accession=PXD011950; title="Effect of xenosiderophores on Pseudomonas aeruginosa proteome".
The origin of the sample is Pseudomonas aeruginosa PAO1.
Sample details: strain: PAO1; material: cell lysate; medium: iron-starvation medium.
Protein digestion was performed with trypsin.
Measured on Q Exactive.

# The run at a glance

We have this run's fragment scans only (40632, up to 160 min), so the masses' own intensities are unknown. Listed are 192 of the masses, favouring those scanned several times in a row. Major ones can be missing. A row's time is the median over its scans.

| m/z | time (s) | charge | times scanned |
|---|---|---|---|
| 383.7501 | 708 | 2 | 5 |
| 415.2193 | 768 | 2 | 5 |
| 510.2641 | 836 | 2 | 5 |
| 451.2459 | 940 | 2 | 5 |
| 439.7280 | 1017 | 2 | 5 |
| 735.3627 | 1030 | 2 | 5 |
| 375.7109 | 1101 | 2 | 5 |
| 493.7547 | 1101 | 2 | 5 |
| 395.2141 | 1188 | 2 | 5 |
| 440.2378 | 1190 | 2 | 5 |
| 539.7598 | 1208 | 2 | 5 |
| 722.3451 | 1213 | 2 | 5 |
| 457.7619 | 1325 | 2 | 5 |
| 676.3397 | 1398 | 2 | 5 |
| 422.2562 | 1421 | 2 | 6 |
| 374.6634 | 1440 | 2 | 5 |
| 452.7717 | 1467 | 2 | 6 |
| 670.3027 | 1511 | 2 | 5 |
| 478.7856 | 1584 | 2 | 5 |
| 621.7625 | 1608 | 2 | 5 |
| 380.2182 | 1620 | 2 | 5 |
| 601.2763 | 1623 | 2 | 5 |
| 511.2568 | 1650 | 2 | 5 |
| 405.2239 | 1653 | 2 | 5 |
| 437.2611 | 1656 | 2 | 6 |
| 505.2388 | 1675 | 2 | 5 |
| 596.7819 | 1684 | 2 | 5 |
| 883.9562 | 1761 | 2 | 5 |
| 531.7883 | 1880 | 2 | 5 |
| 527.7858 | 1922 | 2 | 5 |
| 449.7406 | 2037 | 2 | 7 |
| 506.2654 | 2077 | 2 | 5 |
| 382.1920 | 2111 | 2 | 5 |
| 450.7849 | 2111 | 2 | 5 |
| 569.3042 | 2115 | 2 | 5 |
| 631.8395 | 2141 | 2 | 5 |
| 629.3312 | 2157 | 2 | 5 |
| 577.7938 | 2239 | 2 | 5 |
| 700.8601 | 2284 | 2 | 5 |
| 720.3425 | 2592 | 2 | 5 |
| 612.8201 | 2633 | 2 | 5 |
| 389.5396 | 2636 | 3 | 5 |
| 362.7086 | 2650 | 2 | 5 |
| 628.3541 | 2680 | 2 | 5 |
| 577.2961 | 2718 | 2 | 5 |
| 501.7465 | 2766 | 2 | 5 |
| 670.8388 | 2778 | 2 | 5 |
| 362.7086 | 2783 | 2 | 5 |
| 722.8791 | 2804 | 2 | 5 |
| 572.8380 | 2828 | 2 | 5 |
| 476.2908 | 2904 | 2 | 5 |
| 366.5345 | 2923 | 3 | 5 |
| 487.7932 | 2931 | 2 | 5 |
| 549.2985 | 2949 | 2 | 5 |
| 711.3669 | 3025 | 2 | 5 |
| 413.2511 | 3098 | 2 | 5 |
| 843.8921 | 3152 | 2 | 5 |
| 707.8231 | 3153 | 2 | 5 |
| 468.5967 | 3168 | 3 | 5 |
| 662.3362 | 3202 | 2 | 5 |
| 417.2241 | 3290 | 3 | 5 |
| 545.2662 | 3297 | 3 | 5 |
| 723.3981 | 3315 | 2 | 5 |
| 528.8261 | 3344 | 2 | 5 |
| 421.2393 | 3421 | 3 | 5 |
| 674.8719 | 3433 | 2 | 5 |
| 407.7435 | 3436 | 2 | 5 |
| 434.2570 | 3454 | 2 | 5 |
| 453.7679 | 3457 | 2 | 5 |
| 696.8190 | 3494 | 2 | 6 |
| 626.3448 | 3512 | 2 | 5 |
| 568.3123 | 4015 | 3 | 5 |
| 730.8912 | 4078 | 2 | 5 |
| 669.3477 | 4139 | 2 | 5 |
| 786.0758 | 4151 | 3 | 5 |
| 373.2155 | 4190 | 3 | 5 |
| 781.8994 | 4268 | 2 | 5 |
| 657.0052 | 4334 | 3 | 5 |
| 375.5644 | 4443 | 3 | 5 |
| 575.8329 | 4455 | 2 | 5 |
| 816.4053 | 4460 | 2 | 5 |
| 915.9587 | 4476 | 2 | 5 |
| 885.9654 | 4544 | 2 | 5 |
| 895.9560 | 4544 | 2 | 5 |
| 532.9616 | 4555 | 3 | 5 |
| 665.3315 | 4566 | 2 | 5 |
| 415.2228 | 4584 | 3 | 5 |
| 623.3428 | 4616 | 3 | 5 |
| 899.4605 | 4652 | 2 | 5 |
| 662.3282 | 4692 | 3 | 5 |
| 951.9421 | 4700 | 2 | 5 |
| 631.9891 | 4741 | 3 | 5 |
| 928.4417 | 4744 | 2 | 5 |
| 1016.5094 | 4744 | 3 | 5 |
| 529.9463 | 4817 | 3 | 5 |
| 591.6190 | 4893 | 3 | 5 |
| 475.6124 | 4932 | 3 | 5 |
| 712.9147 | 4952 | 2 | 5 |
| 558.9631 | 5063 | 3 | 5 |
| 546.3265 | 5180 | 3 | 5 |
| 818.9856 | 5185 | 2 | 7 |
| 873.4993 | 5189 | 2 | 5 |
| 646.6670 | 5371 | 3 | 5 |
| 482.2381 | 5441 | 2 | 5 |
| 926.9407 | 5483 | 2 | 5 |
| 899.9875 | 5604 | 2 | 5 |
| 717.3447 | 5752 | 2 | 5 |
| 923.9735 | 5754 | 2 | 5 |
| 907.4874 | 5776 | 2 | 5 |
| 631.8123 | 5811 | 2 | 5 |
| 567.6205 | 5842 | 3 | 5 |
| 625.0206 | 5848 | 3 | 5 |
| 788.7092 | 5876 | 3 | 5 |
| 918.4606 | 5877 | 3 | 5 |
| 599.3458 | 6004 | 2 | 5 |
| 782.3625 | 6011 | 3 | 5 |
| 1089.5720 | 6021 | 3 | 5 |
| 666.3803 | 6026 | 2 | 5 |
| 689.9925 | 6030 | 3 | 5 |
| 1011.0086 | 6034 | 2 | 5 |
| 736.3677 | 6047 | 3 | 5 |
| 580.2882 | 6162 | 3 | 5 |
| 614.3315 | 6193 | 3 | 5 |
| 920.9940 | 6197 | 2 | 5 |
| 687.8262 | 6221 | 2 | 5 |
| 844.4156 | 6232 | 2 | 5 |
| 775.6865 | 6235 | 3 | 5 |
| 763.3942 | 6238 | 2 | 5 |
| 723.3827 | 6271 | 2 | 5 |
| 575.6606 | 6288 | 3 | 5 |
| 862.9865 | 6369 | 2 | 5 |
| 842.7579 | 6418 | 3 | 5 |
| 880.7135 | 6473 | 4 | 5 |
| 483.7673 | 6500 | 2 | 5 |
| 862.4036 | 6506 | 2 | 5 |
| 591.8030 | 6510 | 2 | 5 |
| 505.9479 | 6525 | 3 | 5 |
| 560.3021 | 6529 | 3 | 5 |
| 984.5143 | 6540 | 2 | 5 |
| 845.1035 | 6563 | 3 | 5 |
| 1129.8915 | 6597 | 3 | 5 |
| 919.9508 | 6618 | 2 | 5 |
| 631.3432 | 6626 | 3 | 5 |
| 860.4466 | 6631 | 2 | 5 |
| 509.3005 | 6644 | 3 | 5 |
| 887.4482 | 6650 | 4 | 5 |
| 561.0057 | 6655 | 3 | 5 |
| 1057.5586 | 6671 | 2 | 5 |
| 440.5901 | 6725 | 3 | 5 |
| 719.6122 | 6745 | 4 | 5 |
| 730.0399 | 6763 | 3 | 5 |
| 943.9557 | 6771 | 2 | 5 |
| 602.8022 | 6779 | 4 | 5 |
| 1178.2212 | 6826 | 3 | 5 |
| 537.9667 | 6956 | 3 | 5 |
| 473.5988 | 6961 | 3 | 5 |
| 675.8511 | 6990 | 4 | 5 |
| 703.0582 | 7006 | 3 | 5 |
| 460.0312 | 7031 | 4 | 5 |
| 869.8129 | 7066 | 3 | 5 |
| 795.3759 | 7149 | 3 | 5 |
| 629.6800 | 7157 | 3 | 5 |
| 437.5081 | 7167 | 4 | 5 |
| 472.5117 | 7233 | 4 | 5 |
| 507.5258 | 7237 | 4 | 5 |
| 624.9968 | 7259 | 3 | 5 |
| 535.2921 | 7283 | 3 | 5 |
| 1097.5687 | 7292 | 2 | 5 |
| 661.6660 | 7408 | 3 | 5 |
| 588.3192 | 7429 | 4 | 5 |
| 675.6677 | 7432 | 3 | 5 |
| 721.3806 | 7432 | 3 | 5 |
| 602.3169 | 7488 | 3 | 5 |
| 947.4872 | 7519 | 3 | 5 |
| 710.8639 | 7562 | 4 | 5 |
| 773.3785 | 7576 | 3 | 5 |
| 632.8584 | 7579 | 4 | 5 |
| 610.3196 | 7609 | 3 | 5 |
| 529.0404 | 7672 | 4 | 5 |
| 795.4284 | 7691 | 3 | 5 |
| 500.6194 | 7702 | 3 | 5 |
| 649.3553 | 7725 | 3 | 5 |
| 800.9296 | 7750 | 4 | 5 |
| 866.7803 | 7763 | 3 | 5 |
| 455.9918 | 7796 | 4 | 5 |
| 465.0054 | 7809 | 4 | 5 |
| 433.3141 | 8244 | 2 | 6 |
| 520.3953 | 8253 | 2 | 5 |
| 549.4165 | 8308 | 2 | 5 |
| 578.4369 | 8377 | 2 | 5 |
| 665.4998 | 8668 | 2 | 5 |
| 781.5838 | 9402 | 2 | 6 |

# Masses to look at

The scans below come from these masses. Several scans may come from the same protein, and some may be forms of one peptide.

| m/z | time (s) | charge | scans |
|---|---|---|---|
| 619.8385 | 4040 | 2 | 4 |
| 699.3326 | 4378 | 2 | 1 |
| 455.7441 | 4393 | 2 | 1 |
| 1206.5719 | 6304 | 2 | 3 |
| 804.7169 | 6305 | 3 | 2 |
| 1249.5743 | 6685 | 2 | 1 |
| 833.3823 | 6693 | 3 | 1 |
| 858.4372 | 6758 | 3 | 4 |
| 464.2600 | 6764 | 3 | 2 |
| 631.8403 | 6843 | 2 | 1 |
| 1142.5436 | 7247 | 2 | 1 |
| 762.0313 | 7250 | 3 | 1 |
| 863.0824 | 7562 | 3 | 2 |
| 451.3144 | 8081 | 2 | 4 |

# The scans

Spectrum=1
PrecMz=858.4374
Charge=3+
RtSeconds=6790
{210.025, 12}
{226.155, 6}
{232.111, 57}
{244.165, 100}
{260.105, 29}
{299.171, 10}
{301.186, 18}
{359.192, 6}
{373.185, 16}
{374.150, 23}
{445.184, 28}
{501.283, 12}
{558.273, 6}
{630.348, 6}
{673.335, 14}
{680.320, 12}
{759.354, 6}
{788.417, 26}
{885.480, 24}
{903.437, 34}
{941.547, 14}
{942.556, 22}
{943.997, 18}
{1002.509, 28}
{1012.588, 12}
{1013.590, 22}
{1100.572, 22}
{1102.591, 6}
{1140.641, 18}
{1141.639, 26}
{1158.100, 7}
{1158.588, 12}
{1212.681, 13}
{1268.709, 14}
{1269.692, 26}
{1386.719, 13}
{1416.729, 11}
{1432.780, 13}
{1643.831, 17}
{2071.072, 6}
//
Plausible peptides:
1. C(cam)VNALEPFQKGDIVVDGTSIADPK (prob. 0.99)
Protein: Amino acid ABC transporter ATP binding protein (PA1339, Q9I405)
Interpreted peaks: y2 (244.165), a2 (232.111), y9 (903.437), b2 (260.105), y10 (1002.509), b4 (445.184), y8 (788.417), b3 (374.150), y21++ (1100.572), y18++ (943.997), int(PFQ) (373.185), int(PFQKGD) (673.335), y14 (1386.719), int(PFQK) (501.283), b12++ (680.320), int(NAL) (299.171), y3 (359.192), y6 (630.348), b5 (558.273), y2-H2O (226.155)
Probably mixed in: VAIYGAGAAGNQLVAALR (2+), giving y9 (941.547), y10 (1012.588), y12 (1140.641), y14 (1268.709)

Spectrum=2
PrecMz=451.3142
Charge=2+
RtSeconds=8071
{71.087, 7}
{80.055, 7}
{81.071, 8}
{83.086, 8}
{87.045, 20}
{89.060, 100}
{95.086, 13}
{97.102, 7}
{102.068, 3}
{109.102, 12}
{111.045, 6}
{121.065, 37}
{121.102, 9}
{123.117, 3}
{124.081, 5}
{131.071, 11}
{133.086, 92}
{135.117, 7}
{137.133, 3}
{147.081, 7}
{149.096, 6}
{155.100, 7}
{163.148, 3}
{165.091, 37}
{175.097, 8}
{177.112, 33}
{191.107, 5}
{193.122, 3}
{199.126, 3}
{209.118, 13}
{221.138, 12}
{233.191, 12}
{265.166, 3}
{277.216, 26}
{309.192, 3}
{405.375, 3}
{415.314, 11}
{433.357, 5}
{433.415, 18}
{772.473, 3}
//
Plausible peptides: no reliable match

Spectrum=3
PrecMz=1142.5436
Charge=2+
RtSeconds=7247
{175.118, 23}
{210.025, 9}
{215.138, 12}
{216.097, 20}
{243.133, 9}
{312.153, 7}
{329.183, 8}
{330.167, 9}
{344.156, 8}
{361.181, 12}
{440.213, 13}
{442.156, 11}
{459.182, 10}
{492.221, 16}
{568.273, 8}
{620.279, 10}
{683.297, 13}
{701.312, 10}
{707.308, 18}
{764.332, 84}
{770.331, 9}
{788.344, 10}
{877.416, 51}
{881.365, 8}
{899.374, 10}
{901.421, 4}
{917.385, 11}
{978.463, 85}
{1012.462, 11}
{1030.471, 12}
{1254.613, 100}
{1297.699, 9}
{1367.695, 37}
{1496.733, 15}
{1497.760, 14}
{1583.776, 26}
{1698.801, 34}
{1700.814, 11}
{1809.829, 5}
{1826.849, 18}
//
Plausible peptides:
1. ELSQQDSEILYTLGSQMADR (prob. 0.99)
Protein: cAMP-activated global transcriptional regulator Vfr (vfr, P55222)
Interpreted peaks: y11 (1254.613), y9 (978.463), y7 (764.332), y8 (877.416), y12 (1367.695), y15 (1698.801), y14 (1583.776), y1 (175.118), int(SQ) (216.097), y6 (707.308), y16 (1826.849), y4 (492.221), y13 (1496.733), b4-H2O (440.213), b6-H2O (683.297), y3 (361.181), b9 (1030.471), a2 (215.138), b9-H2O (1012.462), b8 (917.385), int(SQQD) (459.182), y5 (620.279), b6 (701.312), b8-H2O (899.374), b7 (788.344), b7-H2O (770.331), b2 (243.133), b3 (330.167), b5-H2O (568.273), int(LSQ) (329.183), y3-NH3 (344.156), b3-H2O (312.153), y16-NH3 (1809.829)

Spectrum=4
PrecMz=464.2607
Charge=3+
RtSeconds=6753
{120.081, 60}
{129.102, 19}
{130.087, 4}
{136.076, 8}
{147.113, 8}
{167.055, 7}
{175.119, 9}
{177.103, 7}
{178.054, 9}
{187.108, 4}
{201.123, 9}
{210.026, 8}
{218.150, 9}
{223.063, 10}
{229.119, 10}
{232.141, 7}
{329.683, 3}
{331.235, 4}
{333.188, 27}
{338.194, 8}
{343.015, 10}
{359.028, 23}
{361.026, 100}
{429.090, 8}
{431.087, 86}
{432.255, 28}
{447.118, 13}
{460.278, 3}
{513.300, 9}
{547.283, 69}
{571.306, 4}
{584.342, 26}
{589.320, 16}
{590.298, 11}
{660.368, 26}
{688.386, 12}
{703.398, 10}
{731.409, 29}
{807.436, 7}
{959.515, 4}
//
Plausible peptides:
1. KVGDLAFLDVTGR (prob. 0.99)
Protein: cAMP-activated global transcriptional regulator Vfr (vfr, P55222)
Interpreted peaks: y5 (547.283), imm(F) (120.081), b7 (731.409), y4 (432.255), y3 (333.188), b6 (584.342), y6 (660.368), int(DL) (229.119), b5 (513.300), y1 (175.119), int(VT) (201.123), y7 (807.436), y2 (232.141), b9 (959.515)

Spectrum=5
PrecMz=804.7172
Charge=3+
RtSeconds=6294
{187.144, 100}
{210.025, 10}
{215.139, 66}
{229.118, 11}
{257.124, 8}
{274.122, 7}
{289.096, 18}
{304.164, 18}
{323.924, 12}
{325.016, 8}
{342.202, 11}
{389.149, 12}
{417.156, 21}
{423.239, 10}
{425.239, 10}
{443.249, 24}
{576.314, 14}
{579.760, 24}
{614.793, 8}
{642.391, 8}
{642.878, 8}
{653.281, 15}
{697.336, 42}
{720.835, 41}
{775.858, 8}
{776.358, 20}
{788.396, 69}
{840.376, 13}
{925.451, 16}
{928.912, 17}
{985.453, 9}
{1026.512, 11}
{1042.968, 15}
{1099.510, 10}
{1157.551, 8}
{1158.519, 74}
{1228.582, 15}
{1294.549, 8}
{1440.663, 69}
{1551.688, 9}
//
Plausible peptides:
1. TLLDLC(cam)QQPDAMTHPDGMQIK (prob. 0.99)
Protein: cAMP-activated global transcriptional regulator Vfr (vfr, P55222)
Interpreted peaks: a2 (187.144), y13 (1440.663), y7 (788.396), b2 (215.139), y13++ (720.835), b4 (443.249), int(C(cam)QQ) (417.156), y14-NH3++ (776.358), int(C(cam)Q) (289.096), y16++ (928.912), y8 (925.451), y18++ (1042.968), y11 (1228.582), y5 (576.314), y15-NH3++ (840.376), int(DLC(cam)) (389.149), y9 (1026.512), int(LD) (229.118), int(LLD) (342.202), b4-H2O (425.239), y19++ (1099.510), y17++ (985.453), y14-NH3 (1551.688), y14-H2O++ (775.858), y11++ (614.793), y10 (1157.551), int(QQ) (257.124), int(LC(cam)) (274.122)

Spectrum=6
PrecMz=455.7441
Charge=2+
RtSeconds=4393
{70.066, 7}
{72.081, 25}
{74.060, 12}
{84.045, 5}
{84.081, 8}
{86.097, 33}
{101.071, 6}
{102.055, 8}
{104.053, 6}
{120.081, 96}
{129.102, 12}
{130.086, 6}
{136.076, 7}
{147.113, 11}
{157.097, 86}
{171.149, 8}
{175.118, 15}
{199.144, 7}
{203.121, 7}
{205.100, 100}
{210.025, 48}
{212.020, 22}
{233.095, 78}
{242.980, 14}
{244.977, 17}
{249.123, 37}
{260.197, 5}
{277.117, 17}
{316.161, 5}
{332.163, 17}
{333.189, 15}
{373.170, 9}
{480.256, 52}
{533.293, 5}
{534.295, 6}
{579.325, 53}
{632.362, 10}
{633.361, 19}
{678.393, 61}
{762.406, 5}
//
Plausible peptides:
1. TMVVFGTR (prob. 0.99)
Protein: cAMP-activated global transcriptional regulator Vfr (vfr, P55222)
Interpreted peaks: a2 (205.100), imm(F) (120.081), b2 (233.095), y6 (678.393), y5 (579.325), y4 (480.256), imm(V) (72.081), b3 (332.163), y1 (175.118), y3 (333.189), a1 (74.060), int(VV-CO) (171.149), int(VV) (199.144), imm(M) (104.053), y3-NH3 (316.161)

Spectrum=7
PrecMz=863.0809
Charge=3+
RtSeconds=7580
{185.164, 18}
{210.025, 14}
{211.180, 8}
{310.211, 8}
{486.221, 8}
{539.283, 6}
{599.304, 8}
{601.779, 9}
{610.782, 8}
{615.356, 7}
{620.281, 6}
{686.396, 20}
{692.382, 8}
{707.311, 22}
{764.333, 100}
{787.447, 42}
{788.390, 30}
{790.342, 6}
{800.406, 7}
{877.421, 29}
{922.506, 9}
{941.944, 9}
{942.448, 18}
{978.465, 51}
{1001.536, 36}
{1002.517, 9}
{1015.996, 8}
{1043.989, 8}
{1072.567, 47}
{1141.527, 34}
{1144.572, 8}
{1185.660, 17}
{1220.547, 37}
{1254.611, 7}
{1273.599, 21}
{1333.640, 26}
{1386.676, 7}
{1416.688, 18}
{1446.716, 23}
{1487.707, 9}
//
Relative to scan 3, this peptide measures about 303.15 Da heavier. Shared peaks include scan 3's y5, y6, y7, y8, y9 and y11. Shifted by that mass: scan 3's b8 to 1220.547 (b10 here), b9 to 1333.640 (b11 here).
Plausible peptides:
1. FRELSQQDSEILYTLGSQMADR (prob. 0.90)
Protein: cAMP-activated global transcriptional regulator Vfr (vfr, P55222)
Interpreted peaks: y7 (764.333), y9 (978.465), b10 (1220.547), y10 (1141.527), y8 (877.421), b11 (1333.640), b12 (1446.716), y6 (707.311), b10-H2O++ (601.779), b10++ (610.782), y11 (1254.611), y5 (620.281)

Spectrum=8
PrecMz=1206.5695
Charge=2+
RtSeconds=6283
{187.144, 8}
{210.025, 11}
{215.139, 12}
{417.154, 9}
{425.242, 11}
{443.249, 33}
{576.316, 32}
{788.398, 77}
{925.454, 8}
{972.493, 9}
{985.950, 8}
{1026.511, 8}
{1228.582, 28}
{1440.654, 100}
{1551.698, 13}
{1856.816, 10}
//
The same neutral mass as scan 5, in a different charge state and at about the same time. The peaks in common include scan 5's b2, b4, y5, y7, y8, y9, y11 and y13.
Plausible peptides:
1. TLLDLC(cam)QQPDAMTHPDGMQIK (prob. 0.90)
Protein: cAMP-activated global transcriptional regulator Vfr (vfr, P55222)
Interpreted peaks: y13 (1440.654), y7 (788.398), b4 (443.249), y5 (576.316), y11 (1228.582), y14-NH3 (1551.698), b2 (215.139), b4-H2O (425.242), y16 (1856.816), int(C(cam)QQ) (417.154), b8 (972.493), y9 (1026.511), a2 (187.144), y8 (925.454)

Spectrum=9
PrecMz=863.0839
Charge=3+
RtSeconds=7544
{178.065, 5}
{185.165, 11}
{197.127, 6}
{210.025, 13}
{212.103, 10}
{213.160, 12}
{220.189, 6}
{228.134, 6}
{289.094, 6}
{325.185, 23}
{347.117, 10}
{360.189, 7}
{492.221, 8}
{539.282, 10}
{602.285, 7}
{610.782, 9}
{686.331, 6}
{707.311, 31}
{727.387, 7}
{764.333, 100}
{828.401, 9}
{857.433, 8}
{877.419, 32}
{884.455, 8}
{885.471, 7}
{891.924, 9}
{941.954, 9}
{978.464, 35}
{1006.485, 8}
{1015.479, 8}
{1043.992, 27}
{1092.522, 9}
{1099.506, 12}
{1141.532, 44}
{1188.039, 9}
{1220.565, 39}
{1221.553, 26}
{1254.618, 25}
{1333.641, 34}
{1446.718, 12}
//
Same precursor as scan 7. Shared peaks include that scan's b11, b12, y6, y7, y8, y9, y10 and y11.
Plausible peptides:
1. FRELSQQDSEILYTLGSQMADR (prob. 0.90)
Protein: cAMP-activated global transcriptional regulator Vfr (vfr, P55222)
Interpreted peaks: y7 (764.333), y10 (1141.532), b10 (1220.565), y9 (978.464), b11 (1333.641), y8 (877.419), y6 (707.311), y11 (1254.618), b12 (1446.718), b10++ (610.782), y4 (492.221)

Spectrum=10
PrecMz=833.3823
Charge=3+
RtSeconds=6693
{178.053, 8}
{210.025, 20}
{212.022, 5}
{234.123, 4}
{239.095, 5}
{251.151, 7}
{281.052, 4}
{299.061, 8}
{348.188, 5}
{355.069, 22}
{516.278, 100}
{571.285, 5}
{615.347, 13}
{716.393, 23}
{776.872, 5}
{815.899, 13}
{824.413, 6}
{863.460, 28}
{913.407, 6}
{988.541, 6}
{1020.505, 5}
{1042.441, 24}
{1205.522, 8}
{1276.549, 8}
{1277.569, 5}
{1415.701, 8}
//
Plausible peptides:
1. LPGSDEWQEYASGSQFTVPANSK (prob. 0.90)
Protein: Pyrimidine/purine nucleoside phosphorylase (ppnP, Q9I3E3)
Interpreted peaks: y5 (516.278), y8 (863.460), b9 (1042.441), y7 (716.393), y6 (615.347), b11 (1276.549), b10 (1205.522), b8 (913.407), y3 (348.188)

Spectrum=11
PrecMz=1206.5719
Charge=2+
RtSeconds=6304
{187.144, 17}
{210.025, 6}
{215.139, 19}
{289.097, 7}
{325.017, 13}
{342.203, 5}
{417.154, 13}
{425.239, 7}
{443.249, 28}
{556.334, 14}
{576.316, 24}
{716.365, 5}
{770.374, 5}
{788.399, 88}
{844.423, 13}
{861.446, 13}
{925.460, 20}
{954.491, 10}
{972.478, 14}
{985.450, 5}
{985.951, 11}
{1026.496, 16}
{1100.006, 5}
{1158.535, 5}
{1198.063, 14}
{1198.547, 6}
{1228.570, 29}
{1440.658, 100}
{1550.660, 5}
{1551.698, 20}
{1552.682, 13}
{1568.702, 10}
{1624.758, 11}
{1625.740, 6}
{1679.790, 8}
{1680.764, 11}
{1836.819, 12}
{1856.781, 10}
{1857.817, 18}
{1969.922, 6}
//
Same neutral mass as scan 5, in a different charge state and at about the same time. The peaks in common include that scan's b4, y5, y7, y8, y9, y11, y13 and y17++.
Plausible peptides:
1. TLLDLC(cam)QQPDAMTHPDGMQIK (prob. 0.99)
Protein: cAMP-activated global transcriptional regulator Vfr (vfr, P55222)
Interpreted peaks: y13 (1440.658), y7 (788.399), y11 (1228.570), b4 (443.249), y5 (576.316), y14-NH3 (1551.698), y8 (925.460), b2 (215.139), a2 (187.144), y9 (1026.496), b8 (972.478), p-NH3++ (1198.063), b5 (556.334), b7 (844.423), int(C(cam)QQ) (417.154), b16 (1836.819), y17++ isotope (985.951), b14 (1624.758), y16 (1856.781), y14 (1568.702), int(C(cam)Q) (289.097), b4-H2O (425.239), y17 (1969.922), int(LLD) (342.203), y17++ (985.450), b6 (716.365), y7-H2O (770.374)

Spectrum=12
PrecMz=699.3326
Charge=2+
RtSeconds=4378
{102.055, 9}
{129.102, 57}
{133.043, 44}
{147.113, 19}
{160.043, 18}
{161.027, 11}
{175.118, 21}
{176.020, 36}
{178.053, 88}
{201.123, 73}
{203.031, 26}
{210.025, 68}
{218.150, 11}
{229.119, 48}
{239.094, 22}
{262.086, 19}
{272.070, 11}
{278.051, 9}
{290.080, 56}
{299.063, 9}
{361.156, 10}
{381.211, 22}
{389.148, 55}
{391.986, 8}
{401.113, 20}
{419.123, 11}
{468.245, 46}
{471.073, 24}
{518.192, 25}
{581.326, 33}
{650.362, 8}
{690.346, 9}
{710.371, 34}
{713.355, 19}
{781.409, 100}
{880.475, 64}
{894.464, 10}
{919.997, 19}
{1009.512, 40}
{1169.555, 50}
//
Plausible peptides:
1. VEC(cam)EVAEISYAK (prob. 0.99)
Protein: cAMP-activated global transcriptional regulator Vfr (vfr, P55222)
Interpreted peaks: y7 (781.409), a2 (201.123), y8 (880.475), y1-H2O (129.102), int(EC(cam)) (290.080), b3 (389.148), y10 (1169.555), b2 (229.119), y4 (468.245), imm(C(cam)) (133.043), y9 (1009.512), y6 (710.371), y5 (581.326), b4 (518.192), y3 (381.211), int(EC(cam)E-H2O) (401.113), y1 (147.113), int(EC(cam)-CO) (262.086), int(EC(cam)-H2O) (272.070), y2 (218.150), int(EC(cam)E) (419.123), a3 (361.156), imm(E) (102.055)

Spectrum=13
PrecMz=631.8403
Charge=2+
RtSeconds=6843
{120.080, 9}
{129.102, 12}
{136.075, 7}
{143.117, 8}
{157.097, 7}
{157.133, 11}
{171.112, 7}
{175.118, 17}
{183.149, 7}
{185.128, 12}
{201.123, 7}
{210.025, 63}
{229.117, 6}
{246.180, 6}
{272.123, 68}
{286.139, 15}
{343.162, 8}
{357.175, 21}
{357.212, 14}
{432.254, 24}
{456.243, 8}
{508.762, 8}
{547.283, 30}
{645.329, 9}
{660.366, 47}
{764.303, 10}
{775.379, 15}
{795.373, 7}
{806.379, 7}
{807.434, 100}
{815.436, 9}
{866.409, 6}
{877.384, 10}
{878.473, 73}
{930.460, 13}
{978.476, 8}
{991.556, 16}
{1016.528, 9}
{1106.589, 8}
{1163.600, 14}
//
Against scan 4, this peptide measures about 128.09 Da lighter. Recurring here: scan 4's y1, y4, y5, y6 and y7. Moved by the same mass: that scan's b6 to 456.243 (b5 here).
Plausible peptides:
1. VGDLAFLDVTGR (prob. 0.99)
Protein: cAMP-activated global transcriptional regulator Vfr (vfr, P55222)
Interpreted peaks: y7 (807.434), y8 (878.473), b3 (272.123), y6 (660.366), y5 (547.283), y4 (432.254), int(GDLA) (357.175), y1 (175.118), y9 (991.556), int(GDL) (286.139), y11 (1163.600), int(LA) (185.128), a2 (129.102), int(LA-CO) (157.133), imm(F) (120.080), b5 (456.243), y10 (1106.589), b2 (157.097), int(VT) (201.123), int(DL) (229.117)
Probably mixed in: IHDWSGVAVDGLDNLQR (3+), giving y5 (645.329), b7 (795.373), y7 (815.436), b8 (866.409), y8 (930.460)

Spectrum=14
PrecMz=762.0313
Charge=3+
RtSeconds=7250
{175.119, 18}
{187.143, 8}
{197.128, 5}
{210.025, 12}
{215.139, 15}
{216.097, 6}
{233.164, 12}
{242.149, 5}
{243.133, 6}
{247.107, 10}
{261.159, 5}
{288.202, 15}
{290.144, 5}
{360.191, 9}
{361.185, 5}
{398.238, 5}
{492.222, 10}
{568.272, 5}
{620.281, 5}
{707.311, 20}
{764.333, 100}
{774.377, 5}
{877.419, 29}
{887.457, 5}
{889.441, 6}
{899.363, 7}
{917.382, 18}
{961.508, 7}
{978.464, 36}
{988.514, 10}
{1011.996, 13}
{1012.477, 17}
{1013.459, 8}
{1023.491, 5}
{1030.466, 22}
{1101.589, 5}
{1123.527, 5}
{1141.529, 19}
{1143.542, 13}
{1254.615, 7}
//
The same neutral mass as scan 3, at another charge and at about the same time. Shared peaks include that scan's y3, y4, y5, y6, y7, y8, y9 and y11.
Plausible peptides:
1. ELSQQDSEILYTLGSQMADR (prob. 0.99)
Protein: cAMP-activated global transcriptional regulator Vfr (vfr, P55222)
Interpreted peaks: y7 (764.333), y9 (978.464), y8 (877.419), b9 (1030.466), y6 (707.311), y10 (1141.529), y1 (175.119), b8 (917.382), a2 (215.139), b10 (1143.542), y4 (492.222), y11 (1254.615), b8-H2O (899.363), int(SQ) (216.097), b2 (243.133), y10-H2O (1123.527), y2 (290.144), y5 (620.281), y3 (361.185), b5-H2O (568.272)

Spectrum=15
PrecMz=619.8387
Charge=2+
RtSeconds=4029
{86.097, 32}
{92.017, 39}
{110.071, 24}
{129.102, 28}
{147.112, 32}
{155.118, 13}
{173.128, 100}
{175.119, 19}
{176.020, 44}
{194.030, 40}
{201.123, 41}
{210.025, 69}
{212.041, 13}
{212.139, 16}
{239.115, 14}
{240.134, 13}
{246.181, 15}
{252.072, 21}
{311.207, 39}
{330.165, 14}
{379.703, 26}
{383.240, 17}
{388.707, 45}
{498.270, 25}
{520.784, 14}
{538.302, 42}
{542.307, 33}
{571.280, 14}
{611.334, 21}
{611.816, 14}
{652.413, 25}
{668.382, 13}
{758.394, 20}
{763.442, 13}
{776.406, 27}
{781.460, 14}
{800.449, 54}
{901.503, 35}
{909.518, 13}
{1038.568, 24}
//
Plausible peptides:
1. SLEEQGLVHVK (prob. 0.99)
Protein: cAMP-activated global transcriptional regulator Vfr (vfr, P55222)
Interpreted peaks: a2 (173.128), b2 (201.123), y1 (147.112), imm(L/I) (86.097), y1-H2O (129.102), y6 (652.413), imm(H) (110.071), y3 (383.240), y2 (246.181), b3 (330.165), y8 (909.518), y7-NH3 (763.442)

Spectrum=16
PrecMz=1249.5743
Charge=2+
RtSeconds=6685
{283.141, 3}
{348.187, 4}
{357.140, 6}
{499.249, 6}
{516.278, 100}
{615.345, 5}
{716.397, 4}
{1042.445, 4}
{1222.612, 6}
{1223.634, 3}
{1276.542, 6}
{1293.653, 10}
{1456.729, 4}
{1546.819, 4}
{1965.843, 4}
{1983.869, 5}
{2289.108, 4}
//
Same neutral mass as scan 10, in a different charge state and at about the same time. The peaks in common include that scan's b9, b11, y3, y5, y6 and y7.
Plausible peptides:
1. LPGSDEWQEYASGSQFTVPANSK (prob. 0.90)
Protein: Pyrimidine/purine nucleoside phosphorylase (ppnP, Q9I3E3)
Interpreted peaks: y5 (516.278), y13 (1293.653), b11 (1276.542), int(PGSD) (357.140), y12 (1222.612), y5-NH3 (499.249), y6 (615.345), b18-NH3 (1965.843), y3 (348.187), y14 (1456.729), b9 (1042.445), y7 (716.397), int(PAN) (283.141)

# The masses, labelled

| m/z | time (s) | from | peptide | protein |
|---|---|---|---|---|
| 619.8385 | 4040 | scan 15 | SLEEQGLVHVK | vfr |
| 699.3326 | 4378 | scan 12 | VEC(cam)EVAEISYAK | vfr |
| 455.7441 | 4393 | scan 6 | TMVVFGTR | vfr |
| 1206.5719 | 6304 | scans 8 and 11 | TLLDLC(cam)QQPDAMTHPDGMQIK | vfr |
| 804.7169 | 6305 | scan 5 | TLLDLC(cam)QQPDAMTHPDGMQIK | vfr |
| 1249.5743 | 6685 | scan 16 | LPGSDEWQEYASGSQFTVPANSK | ppnP |
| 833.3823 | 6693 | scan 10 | LPGSDEWQEYASGSQFTVPANSK | ppnP |
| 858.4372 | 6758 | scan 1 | C(cam)VNALEPFQKGDIVVDGTSIADPK | Amino acid ABC transporter ATP binding protein (Q9I405) |
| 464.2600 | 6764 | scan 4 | KVGDLAFLDVTGR | vfr |
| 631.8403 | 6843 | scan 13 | VGDLAFLDVTGR | vfr |
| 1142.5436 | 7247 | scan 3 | ELSQQDSEILYTLGSQMADR | vfr |
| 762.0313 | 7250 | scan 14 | ELSQQDSEILYTLGSQMADR | vfr |
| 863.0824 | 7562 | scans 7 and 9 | FRELSQQDSEILYTLGSQMADR | vfr |
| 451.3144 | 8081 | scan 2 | not assigned | - |

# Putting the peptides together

- Scans 3, 4, 5, 6, 7, 8, 9, 11, 12, 13, 14 and 15: 8 peptides of cAMP-activated global transcriptional regulator Vfr (vfr, P55222). These scans cover residues 95-128, 135-147, 151-171, 194-204 and 207-214 of its 214 residues.